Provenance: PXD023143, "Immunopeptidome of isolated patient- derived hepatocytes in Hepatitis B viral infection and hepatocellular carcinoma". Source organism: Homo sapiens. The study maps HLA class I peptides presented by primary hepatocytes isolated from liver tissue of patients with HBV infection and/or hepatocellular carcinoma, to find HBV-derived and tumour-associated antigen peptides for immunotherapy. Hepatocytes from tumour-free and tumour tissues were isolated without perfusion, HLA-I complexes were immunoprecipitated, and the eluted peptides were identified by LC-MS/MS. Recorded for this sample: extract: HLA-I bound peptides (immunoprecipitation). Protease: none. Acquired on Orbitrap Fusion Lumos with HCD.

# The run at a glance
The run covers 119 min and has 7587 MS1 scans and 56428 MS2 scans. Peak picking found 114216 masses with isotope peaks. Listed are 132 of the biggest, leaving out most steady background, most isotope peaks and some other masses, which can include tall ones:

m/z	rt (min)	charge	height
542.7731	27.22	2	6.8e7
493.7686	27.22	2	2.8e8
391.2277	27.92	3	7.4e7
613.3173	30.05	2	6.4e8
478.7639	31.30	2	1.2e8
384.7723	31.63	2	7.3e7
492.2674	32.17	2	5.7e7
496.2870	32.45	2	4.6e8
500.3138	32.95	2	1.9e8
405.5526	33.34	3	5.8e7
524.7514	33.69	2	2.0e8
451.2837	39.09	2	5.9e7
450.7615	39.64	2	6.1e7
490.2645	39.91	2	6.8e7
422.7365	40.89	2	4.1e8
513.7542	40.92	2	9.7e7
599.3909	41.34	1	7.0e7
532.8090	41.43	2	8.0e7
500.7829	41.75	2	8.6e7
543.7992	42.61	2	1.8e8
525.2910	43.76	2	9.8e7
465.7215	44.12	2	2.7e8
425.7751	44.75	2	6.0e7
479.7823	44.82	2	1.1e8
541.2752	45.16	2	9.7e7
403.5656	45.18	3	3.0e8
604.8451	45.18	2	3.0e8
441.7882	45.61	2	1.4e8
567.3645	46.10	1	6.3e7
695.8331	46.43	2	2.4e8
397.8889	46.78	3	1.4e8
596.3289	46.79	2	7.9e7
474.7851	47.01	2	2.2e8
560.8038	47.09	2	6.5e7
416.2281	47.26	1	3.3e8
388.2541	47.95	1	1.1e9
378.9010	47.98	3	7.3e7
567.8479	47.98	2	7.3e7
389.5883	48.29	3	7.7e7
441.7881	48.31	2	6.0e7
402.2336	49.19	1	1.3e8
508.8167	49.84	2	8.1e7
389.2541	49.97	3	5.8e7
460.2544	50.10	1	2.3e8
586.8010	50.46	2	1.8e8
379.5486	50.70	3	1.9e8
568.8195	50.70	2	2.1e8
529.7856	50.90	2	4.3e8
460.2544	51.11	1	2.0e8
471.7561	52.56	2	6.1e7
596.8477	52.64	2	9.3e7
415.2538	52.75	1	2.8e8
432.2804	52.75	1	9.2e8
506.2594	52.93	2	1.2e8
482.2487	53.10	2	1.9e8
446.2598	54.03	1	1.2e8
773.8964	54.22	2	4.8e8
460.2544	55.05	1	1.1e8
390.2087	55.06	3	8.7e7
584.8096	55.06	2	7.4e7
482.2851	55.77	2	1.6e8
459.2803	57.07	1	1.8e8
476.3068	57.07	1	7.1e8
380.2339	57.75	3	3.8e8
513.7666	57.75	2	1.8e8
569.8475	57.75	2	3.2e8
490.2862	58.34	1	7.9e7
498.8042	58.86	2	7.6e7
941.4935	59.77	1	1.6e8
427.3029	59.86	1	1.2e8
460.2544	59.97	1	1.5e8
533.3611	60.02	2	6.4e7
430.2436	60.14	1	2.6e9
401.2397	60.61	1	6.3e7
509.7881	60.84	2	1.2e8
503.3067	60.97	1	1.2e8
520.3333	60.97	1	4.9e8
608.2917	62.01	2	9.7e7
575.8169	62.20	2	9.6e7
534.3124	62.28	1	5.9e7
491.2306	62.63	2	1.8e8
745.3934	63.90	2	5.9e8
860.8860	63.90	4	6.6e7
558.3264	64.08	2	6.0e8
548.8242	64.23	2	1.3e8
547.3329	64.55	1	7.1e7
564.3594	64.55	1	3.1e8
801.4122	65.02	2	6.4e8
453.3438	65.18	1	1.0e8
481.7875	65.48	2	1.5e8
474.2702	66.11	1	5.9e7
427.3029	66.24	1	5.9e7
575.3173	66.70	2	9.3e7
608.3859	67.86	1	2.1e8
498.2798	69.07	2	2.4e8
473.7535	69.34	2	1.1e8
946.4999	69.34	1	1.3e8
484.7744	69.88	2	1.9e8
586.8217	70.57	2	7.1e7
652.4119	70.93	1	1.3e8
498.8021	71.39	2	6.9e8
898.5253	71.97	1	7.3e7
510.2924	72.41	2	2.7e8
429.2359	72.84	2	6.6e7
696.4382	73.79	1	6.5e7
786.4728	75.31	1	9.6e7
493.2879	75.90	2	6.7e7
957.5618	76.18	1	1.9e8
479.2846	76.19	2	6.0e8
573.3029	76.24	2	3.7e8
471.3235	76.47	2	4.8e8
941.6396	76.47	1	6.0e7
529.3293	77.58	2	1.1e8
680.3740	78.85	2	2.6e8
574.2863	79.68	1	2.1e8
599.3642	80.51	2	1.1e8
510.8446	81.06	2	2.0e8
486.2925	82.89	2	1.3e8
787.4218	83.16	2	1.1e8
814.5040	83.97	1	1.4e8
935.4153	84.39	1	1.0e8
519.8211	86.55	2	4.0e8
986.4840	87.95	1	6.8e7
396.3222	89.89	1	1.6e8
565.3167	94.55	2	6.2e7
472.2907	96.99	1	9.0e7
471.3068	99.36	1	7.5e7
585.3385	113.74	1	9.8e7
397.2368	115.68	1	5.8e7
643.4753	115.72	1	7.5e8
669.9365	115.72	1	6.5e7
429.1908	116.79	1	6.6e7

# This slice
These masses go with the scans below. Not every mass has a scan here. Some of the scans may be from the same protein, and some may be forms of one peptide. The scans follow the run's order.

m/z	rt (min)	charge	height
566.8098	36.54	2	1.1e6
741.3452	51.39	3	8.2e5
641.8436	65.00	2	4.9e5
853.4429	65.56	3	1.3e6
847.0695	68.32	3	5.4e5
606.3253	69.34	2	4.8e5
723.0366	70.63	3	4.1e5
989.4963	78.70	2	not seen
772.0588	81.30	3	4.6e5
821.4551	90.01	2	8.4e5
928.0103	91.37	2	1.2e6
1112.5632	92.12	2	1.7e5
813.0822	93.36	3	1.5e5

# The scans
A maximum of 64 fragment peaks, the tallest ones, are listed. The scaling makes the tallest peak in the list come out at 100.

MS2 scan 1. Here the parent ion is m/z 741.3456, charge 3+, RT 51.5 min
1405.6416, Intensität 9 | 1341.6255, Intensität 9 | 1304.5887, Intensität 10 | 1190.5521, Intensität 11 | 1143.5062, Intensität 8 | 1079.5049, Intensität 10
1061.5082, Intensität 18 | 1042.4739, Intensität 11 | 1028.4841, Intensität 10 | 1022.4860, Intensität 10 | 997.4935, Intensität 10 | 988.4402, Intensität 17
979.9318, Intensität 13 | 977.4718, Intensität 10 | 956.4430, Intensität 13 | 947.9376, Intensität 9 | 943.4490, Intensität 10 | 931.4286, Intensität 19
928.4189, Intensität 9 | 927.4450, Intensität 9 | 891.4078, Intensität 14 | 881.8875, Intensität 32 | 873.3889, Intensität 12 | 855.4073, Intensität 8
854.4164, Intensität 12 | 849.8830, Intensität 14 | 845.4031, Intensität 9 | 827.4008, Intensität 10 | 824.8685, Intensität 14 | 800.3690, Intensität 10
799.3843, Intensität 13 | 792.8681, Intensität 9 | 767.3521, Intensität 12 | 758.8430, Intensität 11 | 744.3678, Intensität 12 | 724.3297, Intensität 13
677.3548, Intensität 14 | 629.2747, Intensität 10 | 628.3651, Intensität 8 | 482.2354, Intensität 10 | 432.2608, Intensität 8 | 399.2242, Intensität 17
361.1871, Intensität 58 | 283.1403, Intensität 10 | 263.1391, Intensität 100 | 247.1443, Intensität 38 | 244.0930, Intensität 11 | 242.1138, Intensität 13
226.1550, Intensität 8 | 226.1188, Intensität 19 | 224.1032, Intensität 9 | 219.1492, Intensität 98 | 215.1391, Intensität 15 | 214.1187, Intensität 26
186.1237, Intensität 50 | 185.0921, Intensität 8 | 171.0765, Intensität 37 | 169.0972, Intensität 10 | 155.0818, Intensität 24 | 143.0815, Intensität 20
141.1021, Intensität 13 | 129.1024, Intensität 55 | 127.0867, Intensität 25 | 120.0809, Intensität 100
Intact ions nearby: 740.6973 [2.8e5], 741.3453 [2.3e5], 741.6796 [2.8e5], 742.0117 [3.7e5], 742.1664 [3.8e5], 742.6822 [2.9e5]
Top candidate: FVNVNDQTNEGIM[+15.9949]HESKPF
Confidence in the match: 0.99
Peak identities:
120.0809  F immonium
186.1237  internal VN-CO
214.1187  internal VN
219.1492  a2
226.1550  internal KP
244.0930  internal DQ
247.1443  b2
263.1391  y2
361.1871  b3
482.2354  internal HESK
744.3678  y6
758.8430  y13-NH3^2
767.3521  y13^2
792.8681  y14-CH4SO^2
824.8685  y14^2
827.4008  y7-CH4SO
873.3889  y7-H2O
881.8875  y15^2
891.4078  y7
931.4286  y16^2
956.4430  y17-CH4SO^2
979.9318  y17-NH3^2
988.4402  y17^2
1061.5082  y9
1143.5062  b10-H2O
1190.5521  y10
1304.5887  y11
1405.6416  y12

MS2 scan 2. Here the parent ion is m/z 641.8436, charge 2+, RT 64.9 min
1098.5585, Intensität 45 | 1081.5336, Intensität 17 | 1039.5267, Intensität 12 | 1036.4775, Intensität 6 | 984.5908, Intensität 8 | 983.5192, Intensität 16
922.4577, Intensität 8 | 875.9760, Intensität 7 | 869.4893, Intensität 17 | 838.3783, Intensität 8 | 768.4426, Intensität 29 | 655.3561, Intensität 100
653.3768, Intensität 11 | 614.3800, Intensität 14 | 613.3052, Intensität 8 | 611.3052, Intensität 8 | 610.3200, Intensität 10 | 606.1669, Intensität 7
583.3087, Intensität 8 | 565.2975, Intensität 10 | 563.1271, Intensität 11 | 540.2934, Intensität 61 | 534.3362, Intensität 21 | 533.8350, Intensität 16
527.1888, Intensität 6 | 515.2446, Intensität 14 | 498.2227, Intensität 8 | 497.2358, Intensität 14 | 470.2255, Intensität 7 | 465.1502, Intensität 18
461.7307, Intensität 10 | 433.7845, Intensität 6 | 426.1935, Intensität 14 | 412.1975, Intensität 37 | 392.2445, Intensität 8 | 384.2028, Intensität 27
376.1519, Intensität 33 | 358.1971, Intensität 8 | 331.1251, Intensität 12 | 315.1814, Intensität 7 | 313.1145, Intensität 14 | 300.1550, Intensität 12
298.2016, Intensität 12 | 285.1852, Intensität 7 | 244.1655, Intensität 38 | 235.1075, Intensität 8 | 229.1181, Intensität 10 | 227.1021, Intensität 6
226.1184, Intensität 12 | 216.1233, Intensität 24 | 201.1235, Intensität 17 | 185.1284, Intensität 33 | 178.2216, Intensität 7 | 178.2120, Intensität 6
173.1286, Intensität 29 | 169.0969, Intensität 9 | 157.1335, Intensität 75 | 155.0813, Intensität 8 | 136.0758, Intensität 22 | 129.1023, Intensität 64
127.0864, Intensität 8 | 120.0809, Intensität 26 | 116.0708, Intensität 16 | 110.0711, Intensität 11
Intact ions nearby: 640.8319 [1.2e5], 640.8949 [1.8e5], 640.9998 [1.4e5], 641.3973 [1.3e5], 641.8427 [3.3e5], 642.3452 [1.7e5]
Top candidate: ALDNTLPAGWKP
Confidence in the match: 0.99
Peak identities:
116.0708  y1
157.1335  a2
185.1284  b2
226.1184  internal PAG
244.1655  y2
300.1550  b3
313.1145  internal DNT-H2O
331.1251  internal DNT
412.1975  internal PAGW
497.2358  b5-H2O
498.2227  b5-NH3
515.2446  b5
540.2934  internal PAGWK
610.3200  b6-H2O
611.3052  b6-NH3
655.3561  y6
768.4426  y7
869.4893  y8
1039.5267  b10
1081.5336  y10-NH3
1098.5585  y10

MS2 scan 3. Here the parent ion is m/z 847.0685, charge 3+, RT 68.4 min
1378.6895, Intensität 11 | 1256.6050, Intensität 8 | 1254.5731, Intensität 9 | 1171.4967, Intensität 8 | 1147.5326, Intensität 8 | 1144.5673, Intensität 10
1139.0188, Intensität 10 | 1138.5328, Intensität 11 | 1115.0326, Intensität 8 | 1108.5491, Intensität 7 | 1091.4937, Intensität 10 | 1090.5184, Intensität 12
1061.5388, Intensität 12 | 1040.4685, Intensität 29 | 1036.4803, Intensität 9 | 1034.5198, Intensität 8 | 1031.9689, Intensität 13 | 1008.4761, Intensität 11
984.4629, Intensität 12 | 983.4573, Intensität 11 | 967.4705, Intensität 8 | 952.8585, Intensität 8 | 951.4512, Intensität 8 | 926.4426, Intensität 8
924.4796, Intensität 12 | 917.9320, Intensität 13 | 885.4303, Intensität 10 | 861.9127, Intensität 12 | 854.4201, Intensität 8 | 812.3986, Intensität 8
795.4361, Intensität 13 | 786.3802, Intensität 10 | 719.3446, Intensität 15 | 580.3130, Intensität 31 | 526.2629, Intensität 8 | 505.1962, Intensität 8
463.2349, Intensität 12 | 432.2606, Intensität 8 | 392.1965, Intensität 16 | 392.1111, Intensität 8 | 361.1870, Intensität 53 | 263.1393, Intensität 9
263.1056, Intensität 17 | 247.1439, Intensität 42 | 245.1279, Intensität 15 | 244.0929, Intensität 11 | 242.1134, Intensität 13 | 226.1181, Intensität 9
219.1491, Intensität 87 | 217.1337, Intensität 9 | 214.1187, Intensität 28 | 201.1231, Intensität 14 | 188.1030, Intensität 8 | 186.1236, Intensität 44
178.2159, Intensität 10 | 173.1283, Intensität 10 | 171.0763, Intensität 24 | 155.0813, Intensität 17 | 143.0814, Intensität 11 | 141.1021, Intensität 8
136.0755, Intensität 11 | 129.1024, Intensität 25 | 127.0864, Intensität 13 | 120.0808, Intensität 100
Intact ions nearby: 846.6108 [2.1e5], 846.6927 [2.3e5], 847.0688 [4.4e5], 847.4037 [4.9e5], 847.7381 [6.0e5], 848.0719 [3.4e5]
Compared with scan 1, this peptide measures about 317.17 Da heavier. The peaks in common include scan 1's b2 and b3. Moved by the same mass, divided by the ion's charge: scan 1's y2 to 580.3130 (y5 here), y6 to 1061.5388 (y9 here), y9 to 1378.6895 (y12 here), y14^2 to 983.4573 (y17^2 here), y15^2 to 1040.4685 (y18^2 here).
Top candidate: FVNVNDQTNEGIM[+15.9949]HESKPFFAV
Confidence in the match: 0.90
Peak identities:
120.0808  F immonium
186.1236  internal VN-CO
214.1187  internal VN
217.1337  internal PF-CO
219.1491  a2
244.0929  internal DQ
245.1279  internal PF
247.1439  b2
361.1870  b3
392.1965  internal PFF
463.2349  internal PFFA
580.3130  y5
795.4361  y7
861.9127  y15^2
924.4796  y8
951.4512  y17-CH4SO^2
983.4573  y17^2
1008.4761  y18-CH4SO^2
1031.9689  y18-NH3^2
1040.4685  y18^2
1061.5388  y9
1138.5328  y20-NH3^2
1378.6895  y12

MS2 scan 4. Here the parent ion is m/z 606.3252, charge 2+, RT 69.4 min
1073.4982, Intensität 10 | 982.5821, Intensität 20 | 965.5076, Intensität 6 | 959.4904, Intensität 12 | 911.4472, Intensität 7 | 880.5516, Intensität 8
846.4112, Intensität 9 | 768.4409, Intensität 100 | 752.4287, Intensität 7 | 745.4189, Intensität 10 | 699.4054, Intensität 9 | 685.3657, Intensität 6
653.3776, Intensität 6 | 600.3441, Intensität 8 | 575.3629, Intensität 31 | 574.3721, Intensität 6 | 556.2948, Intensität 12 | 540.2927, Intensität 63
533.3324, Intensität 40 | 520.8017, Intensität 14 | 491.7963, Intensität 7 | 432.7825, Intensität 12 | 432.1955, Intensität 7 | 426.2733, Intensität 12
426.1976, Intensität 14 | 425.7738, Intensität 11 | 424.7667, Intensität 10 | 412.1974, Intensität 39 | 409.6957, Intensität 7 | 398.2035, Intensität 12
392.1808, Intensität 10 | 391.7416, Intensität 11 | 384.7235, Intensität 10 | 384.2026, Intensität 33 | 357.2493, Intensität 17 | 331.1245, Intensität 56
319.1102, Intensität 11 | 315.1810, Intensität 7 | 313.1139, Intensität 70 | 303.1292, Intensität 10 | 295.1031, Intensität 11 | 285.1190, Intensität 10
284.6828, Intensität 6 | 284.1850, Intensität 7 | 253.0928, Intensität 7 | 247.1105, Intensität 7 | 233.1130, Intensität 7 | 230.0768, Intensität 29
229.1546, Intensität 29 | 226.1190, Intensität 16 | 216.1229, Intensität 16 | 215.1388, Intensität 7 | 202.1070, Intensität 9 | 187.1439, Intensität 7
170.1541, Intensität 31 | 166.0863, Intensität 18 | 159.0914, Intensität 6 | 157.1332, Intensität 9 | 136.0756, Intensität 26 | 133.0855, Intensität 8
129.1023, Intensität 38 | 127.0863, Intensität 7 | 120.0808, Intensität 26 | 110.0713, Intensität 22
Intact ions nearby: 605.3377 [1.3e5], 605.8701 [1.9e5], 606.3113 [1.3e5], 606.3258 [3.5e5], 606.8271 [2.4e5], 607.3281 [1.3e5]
Top candidate: DNTLPAGWKPL
Confidence in the match: 0.99
Peak identities:
159.0914  W immonium
226.1190  internal PAG
229.1546  y2
230.0768  b2
303.1292  a3
313.1139  b3-H2O
331.1245  b3
357.2493  y3
384.7235  y7^2
412.1974  internal PAGW
426.1976  b4-H2O
540.2927  y10-NH3^2
600.3441  y5
768.4409  y7

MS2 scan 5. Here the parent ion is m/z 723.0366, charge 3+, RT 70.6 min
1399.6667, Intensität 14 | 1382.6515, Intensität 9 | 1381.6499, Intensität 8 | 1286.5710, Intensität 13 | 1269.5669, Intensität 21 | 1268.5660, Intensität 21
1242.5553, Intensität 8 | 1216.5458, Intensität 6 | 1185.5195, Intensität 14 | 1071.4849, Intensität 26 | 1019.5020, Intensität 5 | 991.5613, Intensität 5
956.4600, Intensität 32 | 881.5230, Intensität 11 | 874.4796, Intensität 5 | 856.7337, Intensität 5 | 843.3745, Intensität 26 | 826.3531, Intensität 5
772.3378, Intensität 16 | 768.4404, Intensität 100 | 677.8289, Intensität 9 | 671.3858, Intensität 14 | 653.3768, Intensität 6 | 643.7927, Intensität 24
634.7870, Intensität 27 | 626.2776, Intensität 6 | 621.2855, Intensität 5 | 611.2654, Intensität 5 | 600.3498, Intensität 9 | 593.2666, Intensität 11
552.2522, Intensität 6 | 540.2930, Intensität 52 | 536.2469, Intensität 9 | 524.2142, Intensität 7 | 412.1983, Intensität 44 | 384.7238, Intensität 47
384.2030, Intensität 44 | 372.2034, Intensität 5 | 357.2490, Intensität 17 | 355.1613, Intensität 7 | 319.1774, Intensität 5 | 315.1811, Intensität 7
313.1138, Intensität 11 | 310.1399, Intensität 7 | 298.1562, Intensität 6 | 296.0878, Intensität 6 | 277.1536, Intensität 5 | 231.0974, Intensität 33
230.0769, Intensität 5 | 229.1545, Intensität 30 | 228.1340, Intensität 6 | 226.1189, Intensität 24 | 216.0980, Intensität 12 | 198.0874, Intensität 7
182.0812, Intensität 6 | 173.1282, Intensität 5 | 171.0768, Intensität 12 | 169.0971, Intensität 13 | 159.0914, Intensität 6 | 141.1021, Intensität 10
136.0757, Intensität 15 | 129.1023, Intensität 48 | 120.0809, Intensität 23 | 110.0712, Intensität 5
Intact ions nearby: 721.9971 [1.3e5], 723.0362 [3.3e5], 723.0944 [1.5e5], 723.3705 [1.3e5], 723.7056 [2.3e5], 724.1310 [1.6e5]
Relative to scan 4, this peptide measures about 955.45 Da heavier. Recurring here: scan 4's y2, y3, y5, y7 and y7^2. Shifted by that mass: that scan's b2 to 1185.5195 (b11 here), b3 to 1286.5710 (b12 here).
Top candidate: TAQNHGYALDNTLPAGWKPL
Confidence in the match: 0.99
Peak identities:
110.0712  H immonium
136.0757  Y immonium
141.1021  internal PA-CO
159.0914  W immonium
169.0971  internal PA
198.0874  internal NT-H2O
216.0980  internal NT
226.1189  internal PAG
229.1545  y2
230.0769  internal DN
315.1811  internal WK
357.2490  y3
372.2034  internal GWK
384.7238  y7^2
412.1983  internal PAGW
536.2469  b10^2
540.2930  y10-NH3^2
552.2522  b5
593.2666  b11^2
600.3498  y5
634.7870  b12-H2O^2
643.7927  b12^2
671.3858  y6
768.4404  y7
772.3378  b7
826.3531  b8-NH3
843.3745  b8
881.5230  y8
956.4600  b9
1071.4849  b10
1185.5195  b11
1268.5660  b12-H2O
1269.5669  b12-H2O M+1
1286.5710  b12
1381.6499  b13-H2O
1382.6515  b13-H2O M+1
1399.6667  b13

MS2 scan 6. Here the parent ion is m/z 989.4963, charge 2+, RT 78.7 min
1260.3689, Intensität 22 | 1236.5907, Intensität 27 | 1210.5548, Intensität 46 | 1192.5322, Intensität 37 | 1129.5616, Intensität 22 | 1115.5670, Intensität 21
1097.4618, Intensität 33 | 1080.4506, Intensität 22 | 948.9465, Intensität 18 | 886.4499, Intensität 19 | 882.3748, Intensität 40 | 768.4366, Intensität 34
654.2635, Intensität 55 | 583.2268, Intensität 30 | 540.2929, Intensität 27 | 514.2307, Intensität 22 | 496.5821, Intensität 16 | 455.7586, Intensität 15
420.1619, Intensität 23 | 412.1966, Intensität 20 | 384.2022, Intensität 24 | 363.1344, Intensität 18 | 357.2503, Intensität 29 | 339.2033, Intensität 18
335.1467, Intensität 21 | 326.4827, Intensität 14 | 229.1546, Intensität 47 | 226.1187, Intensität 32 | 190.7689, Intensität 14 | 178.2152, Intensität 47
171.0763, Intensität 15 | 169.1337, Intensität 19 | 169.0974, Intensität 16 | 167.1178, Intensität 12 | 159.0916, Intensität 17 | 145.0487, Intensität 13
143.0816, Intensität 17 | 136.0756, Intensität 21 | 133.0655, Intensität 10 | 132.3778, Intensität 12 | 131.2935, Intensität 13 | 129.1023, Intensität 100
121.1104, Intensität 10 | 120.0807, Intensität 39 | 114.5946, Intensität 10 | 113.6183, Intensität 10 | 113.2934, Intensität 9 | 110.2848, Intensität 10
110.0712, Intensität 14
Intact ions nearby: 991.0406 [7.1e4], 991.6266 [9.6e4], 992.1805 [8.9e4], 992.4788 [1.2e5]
Compared with scan 5, the neutral mass is about 189.11 Da lighter. Shared peaks include scan 5's y2, y3 and y7. Shifted by that mass: that scan's b7 to 583.2268 (b5 here), b8 to 654.2635 (b6 here), b10 to 882.3748 (b8 here), b12 to 1097.4618 (b10 here), b13 to 1210.5548 (b11 here).
Top candidate: [-17.0265]-QNHGYALDNTLPAGWKPL
Confidence in the match: 0.99
Peak identities:
110.0712  H immonium
136.0756  Y immonium
159.0916  W immonium
169.0974  internal PA
226.1187  internal PAG
229.1546  y2
335.1467  a3
339.2033  internal LPAG
357.2503  y3
412.1966  internal PAGW
420.1619  b4
540.2929  y10-NH3^2
583.2268  b5
654.2635  b6
768.4366  y7
882.3748  b8
1080.4506  b10-NH3
1097.4618  b10
1192.5322  b11-H2O
1210.5548  b11

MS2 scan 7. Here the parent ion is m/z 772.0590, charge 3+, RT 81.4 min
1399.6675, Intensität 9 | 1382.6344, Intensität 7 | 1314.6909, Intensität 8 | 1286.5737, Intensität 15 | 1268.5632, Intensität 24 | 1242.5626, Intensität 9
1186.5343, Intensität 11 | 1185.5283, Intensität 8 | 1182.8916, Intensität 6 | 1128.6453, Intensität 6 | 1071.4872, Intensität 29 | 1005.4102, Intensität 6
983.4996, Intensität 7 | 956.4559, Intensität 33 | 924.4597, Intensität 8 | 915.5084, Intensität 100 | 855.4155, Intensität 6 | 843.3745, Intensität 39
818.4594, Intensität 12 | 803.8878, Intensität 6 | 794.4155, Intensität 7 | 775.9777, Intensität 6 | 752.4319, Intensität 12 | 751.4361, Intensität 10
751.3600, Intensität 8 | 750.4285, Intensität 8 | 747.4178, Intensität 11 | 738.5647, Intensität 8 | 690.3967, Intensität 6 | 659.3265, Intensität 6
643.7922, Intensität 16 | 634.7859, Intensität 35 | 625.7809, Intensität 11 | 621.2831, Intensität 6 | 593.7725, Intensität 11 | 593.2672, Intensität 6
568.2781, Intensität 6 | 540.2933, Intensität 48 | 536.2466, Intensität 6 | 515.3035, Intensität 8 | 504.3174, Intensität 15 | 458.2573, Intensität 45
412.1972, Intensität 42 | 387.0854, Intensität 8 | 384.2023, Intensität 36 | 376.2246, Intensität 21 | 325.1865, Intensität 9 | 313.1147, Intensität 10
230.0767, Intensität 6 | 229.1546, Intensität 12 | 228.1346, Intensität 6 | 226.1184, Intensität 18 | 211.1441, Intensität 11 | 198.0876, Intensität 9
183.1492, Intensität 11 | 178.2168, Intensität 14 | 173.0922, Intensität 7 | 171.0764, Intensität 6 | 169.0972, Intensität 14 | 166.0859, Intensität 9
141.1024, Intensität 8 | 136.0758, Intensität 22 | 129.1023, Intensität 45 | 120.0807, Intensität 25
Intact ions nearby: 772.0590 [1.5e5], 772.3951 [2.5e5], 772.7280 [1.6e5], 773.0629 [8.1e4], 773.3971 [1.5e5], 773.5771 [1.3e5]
Relative to scan 5, the neutral mass is about 147.07 Da heavier. The peaks in common include scan 5's b9, b10, b10^2, b11, b11^2, b12, b12^2 and b13. Moved by the same mass: scan 5's y2 to 376.2246 (y3 here), y3 to 504.3174 (y4 here), y5 to 747.4178 (y6 here), y6 to 818.4594 (y7 here), y7 to 915.5084 (y8 here).
Top candidate: TAQNHGYALDNTLPAGWKPLF
Confidence in the match: 0.99
Peak identities:
120.0807  F immonium
136.0758  Y immonium
141.1024  internal PA-CO
166.0859  y1
169.0972  internal PA
173.0922  b2
183.1492  internal LP-CO
211.1441  internal LP
226.1184  internal PAG
230.0767  internal DN
376.2246  y3
412.1972  internal PAGW
458.2573  y8^2
504.3174  y4
536.2466  b10^2
540.2933  internal PAGWK
593.2672  b11^2
634.7859  b12-H2O^2
643.7922  b12^2
690.3967  y5
747.4178  y6
803.8878  b16-H2O^2
818.4594  y7
843.3745  b8
915.5084  y8
956.4559  b9
1071.4872  b10
1185.5283  b11
1186.5343  b11 M+1
1268.5632  b12-H2O
1286.5737  b12
1382.6344  b13-NH3
1399.6675  b13

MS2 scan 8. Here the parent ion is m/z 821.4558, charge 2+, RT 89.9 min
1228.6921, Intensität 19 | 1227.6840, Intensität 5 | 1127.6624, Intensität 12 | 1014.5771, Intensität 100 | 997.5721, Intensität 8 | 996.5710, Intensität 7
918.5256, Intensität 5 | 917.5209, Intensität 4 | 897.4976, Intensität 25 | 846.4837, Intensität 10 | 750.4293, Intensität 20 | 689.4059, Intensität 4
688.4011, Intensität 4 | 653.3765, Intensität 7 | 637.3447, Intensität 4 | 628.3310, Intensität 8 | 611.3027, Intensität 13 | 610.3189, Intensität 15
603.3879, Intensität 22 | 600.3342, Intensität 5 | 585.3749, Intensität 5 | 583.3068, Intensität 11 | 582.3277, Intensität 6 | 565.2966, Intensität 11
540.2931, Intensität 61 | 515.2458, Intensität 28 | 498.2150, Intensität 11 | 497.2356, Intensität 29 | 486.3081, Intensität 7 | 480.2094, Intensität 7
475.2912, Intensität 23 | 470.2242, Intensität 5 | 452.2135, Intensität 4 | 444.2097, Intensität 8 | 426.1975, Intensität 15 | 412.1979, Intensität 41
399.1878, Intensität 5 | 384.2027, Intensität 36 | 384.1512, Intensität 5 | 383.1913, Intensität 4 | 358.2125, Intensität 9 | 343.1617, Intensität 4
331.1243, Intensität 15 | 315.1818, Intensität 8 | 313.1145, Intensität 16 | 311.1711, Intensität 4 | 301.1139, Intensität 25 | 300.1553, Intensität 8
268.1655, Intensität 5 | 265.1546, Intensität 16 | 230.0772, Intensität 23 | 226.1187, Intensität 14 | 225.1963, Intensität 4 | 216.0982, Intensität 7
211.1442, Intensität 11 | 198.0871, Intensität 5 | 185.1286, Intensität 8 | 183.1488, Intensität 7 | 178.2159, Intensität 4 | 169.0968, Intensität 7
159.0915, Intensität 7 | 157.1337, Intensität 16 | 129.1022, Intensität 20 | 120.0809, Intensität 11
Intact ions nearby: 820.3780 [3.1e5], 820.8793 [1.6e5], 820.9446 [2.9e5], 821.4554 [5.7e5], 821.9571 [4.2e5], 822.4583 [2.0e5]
Against scan 2, the neutral mass is about 359.22 Da heavier. Recurring here: scan 2's b2, b3 and b5. Moved by the same mass: that scan's y1 to 475.2912 (y4 here), y2 to 603.3879 (y5 here), y6 to 1014.5771 (y9 here), y7 to 1127.6624 (y10 here).
Top candidate: ALDNTLPAGWKPLFV
Confidence in the match: 0.99
Peak identities:
120.0809  F immonium
157.1337  a2
159.0915  W immonium
169.0968  internal PA
183.1488  internal LP-CO
185.1286  b2
198.0871  internal NT-H2O
211.1442  internal LP
216.0982  internal NT
226.1187  internal PAG
230.0772  internal DN
265.1546  y2
300.1553  b3
313.1145  internal DNT-H2O
315.1818  internal WK
331.1243  internal DNT
343.1617  internal LDN
358.2125  internal PLF
412.1979  internal PAGW
444.2097  internal LDNT
475.2912  y4
486.3081  internal KPLF
497.2356  b5-H2O
498.2150  b5-NH3
515.2458  b5
540.2931  internal PAGWK
600.3342  a6
603.3879  y5
610.3189  b6-H2O
611.3027  b6-NH3
628.3310  b6
637.3447  internal PAGWKP
846.4837  y7
917.5209  y8
1014.5771  y9
1127.6624  y10

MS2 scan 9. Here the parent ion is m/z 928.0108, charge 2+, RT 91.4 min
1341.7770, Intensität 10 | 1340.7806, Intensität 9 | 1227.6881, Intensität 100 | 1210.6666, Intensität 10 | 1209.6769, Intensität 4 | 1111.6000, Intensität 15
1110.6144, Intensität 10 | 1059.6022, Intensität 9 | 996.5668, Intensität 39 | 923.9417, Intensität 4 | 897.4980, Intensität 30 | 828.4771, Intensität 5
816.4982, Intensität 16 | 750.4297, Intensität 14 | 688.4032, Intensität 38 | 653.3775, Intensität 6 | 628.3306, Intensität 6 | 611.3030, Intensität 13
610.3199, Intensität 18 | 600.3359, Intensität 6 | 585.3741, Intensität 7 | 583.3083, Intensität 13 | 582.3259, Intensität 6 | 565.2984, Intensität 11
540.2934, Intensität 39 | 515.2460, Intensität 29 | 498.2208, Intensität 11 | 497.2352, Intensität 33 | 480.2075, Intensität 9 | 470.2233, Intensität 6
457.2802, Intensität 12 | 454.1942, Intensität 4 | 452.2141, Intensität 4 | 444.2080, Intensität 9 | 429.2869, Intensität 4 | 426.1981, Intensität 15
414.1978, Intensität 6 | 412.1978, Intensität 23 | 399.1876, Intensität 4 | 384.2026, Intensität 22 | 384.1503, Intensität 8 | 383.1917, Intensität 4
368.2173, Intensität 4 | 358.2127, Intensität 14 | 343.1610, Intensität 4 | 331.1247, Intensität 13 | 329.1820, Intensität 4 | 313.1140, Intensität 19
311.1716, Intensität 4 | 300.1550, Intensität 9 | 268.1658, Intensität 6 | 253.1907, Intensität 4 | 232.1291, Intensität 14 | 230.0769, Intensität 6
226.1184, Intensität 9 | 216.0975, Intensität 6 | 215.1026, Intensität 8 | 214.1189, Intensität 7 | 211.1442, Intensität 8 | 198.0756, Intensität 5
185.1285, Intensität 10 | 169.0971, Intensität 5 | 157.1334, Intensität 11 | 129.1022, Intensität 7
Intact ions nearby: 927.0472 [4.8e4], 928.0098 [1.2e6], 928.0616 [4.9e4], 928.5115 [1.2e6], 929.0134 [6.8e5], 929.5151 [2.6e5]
Against scan 8, the neutral mass is about 213.11 Da heavier. The peaks in common include scan 8's b2, b3, b5 and b6. Moved by the same mass: scan 8's y4 to 688.4032 (y6 here), y5 to 816.4982 (y7 here), y7 to 1059.6022 (y9 here), y9 to 1227.6881 (y11 here), y10 to 1340.7806 (y12 here).
Top candidate: ALDNTLPAGWKPLFVNV
Confidence in the match: 0.99
Peak identities:
157.1334  a2
169.0971  internal PA
185.1285  b2
211.1442  internal LP
214.1189  y2-H2O
215.1026  y2-NH3
216.0975  internal NT
226.1184  internal PAG
230.0769  internal DN
232.1291  y2
300.1550  b3
311.1716  internal NTL-H2O
313.1140  internal DNT-H2O
329.1820  internal NTL
331.1247  internal DNT
343.1610  internal LDN
358.2127  internal PLF
412.1978  internal PAGW
414.1978  b4
444.2080  internal LDNT
457.2802  internal PLFV
497.2352  b5-H2O
498.2208  b5-NH3
515.2460  b5
540.2934  internal PAGWK
600.3359  a6
610.3199  b6-H2O
611.3030  b6-NH3
628.3306  b6
688.4032  y6
816.4982  y7
1059.6022  y9
1210.6666  y11-NH3
1227.6881  y11
1340.7806  y12
1341.7770  y12 M+1

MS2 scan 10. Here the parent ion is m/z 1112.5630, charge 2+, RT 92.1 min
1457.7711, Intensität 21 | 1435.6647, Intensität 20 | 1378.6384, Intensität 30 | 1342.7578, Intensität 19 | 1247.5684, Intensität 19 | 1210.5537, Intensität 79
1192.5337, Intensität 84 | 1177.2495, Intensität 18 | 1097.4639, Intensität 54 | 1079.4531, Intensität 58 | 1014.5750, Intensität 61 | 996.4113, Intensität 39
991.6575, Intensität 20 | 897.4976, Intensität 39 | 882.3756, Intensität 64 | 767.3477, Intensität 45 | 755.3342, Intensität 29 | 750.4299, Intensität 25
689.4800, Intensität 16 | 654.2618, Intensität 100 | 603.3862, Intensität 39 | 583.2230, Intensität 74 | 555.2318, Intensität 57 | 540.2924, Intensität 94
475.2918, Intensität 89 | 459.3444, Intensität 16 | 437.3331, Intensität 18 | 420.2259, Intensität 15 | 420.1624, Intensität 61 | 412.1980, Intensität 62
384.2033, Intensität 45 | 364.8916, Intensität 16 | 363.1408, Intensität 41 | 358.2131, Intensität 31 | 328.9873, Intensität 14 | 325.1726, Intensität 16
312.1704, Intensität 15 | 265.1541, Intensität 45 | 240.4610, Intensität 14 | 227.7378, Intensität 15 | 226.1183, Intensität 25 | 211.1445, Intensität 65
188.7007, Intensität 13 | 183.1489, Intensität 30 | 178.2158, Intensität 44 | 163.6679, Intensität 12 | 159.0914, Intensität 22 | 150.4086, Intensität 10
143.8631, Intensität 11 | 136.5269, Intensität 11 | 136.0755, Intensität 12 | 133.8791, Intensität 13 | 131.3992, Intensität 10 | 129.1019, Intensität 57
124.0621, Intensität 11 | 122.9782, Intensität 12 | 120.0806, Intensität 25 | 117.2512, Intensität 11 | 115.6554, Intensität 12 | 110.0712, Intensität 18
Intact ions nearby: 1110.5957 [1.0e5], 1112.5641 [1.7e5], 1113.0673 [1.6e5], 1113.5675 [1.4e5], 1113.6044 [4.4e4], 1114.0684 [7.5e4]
Relative to scan 6, the neutral mass is about 246.13 Da heavier. Recurring here: that scan's b4, b5, b6, b8, b10 and b11. Shifted by that mass: scan 6's y2 to 475.2918 (y4 here), y3 to 603.3862 (y5 here), y7 to 1014.5750 (y9 here).
Top candidate: [-17.0265]-QNHGYALDNTLPAGWKPLFV
Confidence in the match: 0.99
Peak identities:
110.0712  H immonium
120.0806  F immonium
136.0755  Y immonium
159.0914  W immonium
183.1489  internal LP-CO
211.1445  internal LP
226.1183  internal PAG
265.1541  y2
358.2131  internal PLF
363.1408  b3
412.1980  internal PAGW
420.1624  b4
475.2918  y4
540.2924  internal PAGWK
555.2318  a5
583.2230  b5
603.3862  y5
654.2618  b6
767.3477  b7
882.3756  b8
996.4113  b9
1014.5750  y9
1079.4531  b10-H2O
1097.4639  b10
1192.5337  b11-H2O
1210.5537  b11
1342.7578  y12
1378.6384  b13
1435.6647  b14
1457.7711  y13

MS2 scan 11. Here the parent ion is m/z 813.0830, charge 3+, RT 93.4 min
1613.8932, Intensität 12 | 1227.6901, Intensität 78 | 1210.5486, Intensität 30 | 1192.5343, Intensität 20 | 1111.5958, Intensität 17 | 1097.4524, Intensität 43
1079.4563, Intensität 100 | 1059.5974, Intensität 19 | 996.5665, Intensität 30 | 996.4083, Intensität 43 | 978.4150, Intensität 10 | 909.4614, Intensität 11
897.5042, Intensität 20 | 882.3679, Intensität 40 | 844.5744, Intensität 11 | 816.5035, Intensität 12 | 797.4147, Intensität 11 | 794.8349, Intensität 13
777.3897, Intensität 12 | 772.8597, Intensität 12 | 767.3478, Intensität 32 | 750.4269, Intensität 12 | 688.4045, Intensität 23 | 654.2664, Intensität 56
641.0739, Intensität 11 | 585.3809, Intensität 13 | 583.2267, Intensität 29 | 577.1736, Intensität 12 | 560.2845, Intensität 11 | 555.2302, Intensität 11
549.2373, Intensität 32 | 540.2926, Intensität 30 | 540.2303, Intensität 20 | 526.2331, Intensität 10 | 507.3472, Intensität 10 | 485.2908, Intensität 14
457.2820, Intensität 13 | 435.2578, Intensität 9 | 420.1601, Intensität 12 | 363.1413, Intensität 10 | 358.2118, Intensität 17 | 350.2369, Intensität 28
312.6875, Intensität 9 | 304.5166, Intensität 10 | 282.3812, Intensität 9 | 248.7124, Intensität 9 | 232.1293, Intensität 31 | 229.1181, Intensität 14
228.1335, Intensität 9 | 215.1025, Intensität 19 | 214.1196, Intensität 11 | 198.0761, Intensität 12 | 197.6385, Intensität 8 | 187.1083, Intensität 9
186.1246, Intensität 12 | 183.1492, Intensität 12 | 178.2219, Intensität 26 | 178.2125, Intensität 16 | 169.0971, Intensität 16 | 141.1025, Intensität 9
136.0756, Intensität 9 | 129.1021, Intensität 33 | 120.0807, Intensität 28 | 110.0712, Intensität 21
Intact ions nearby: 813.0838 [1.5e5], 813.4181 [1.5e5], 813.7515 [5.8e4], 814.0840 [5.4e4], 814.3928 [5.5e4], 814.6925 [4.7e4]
Compared with scan 10, the neutral mass is about 213.12 Da heavier. The peaks in common include scan 10's b4, b5, b6, b7, b8, b9, b10 and b11. Moved by the same mass: scan 10's y4 to 688.4045 (y6 here), y5 to 816.5035 (y7 here), y9 to 1227.6901 (y11 here).
Top candidate: [-17.0265]-QNHGYALDNTLPAGWKPLFVNV
Confidence in the match: 0.99
Peak identities:
110.0712  H immonium
120.0807  F immonium
136.0756  Y immonium
141.1025  internal PA-CO
169.0971  internal PA
214.1196  y2-H2O
215.1025  y2-NH3
229.1181  internal LD
232.1293  y2
358.2118  internal PLF
363.1413  b3
420.1601  b4
457.2820  internal PLFV
540.2303  b10-H2O^2
540.2926  internal PAGWK
549.2373  b10^2
555.2302  a5
583.2267  b5
654.2664  b6
688.4045  y6
767.3478  b7
816.5035  y7
882.3679  b8
978.4150  b9-H2O
996.4083  b9
1059.5974  y9
1079.4563  b10-H2O
1097.4524  b10
1192.5343  b11-H2O
1210.5486  b11
1227.6901  y11

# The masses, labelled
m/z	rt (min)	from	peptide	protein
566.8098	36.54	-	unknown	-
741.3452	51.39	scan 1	FVNVNDQTNEGIM[+15.9949]HESKPF	CPS1
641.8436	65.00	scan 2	ALDNTLPAGWKP	CPS1
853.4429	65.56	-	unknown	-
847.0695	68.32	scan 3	FVNVNDQTNEGIM[+15.9949]HESKPFFAV	CPS1
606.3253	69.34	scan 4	DNTLPAGWKPL	CPS1
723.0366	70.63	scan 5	TAQNHGYALDNTLPAGWKPL	CPS1
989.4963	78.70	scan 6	[-17.0265]-QNHGYALDNTLPAGWKPL	CPS1
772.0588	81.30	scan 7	TAQNHGYALDNTLPAGWKPLF	CPS1
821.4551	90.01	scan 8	ALDNTLPAGWKPLFV	CPS1
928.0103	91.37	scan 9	ALDNTLPAGWKPLFVNV	CPS1
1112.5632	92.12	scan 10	[-17.0265]-QNHGYALDNTLPAGWKPLFV	CPS1
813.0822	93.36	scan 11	[-17.0265]-QNHGYALDNTLPAGWKPLFVNV	CPS1

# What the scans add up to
- Scans 1, 2, 3, 4, 5, 6, 7, 8, 9, 10 and 11: 11 peptides of Carbamoyl-phosphate synthase [ammonia], mitochondrial (CPS1, P31327). These scans cover residues 333-374 of its 1500 residues.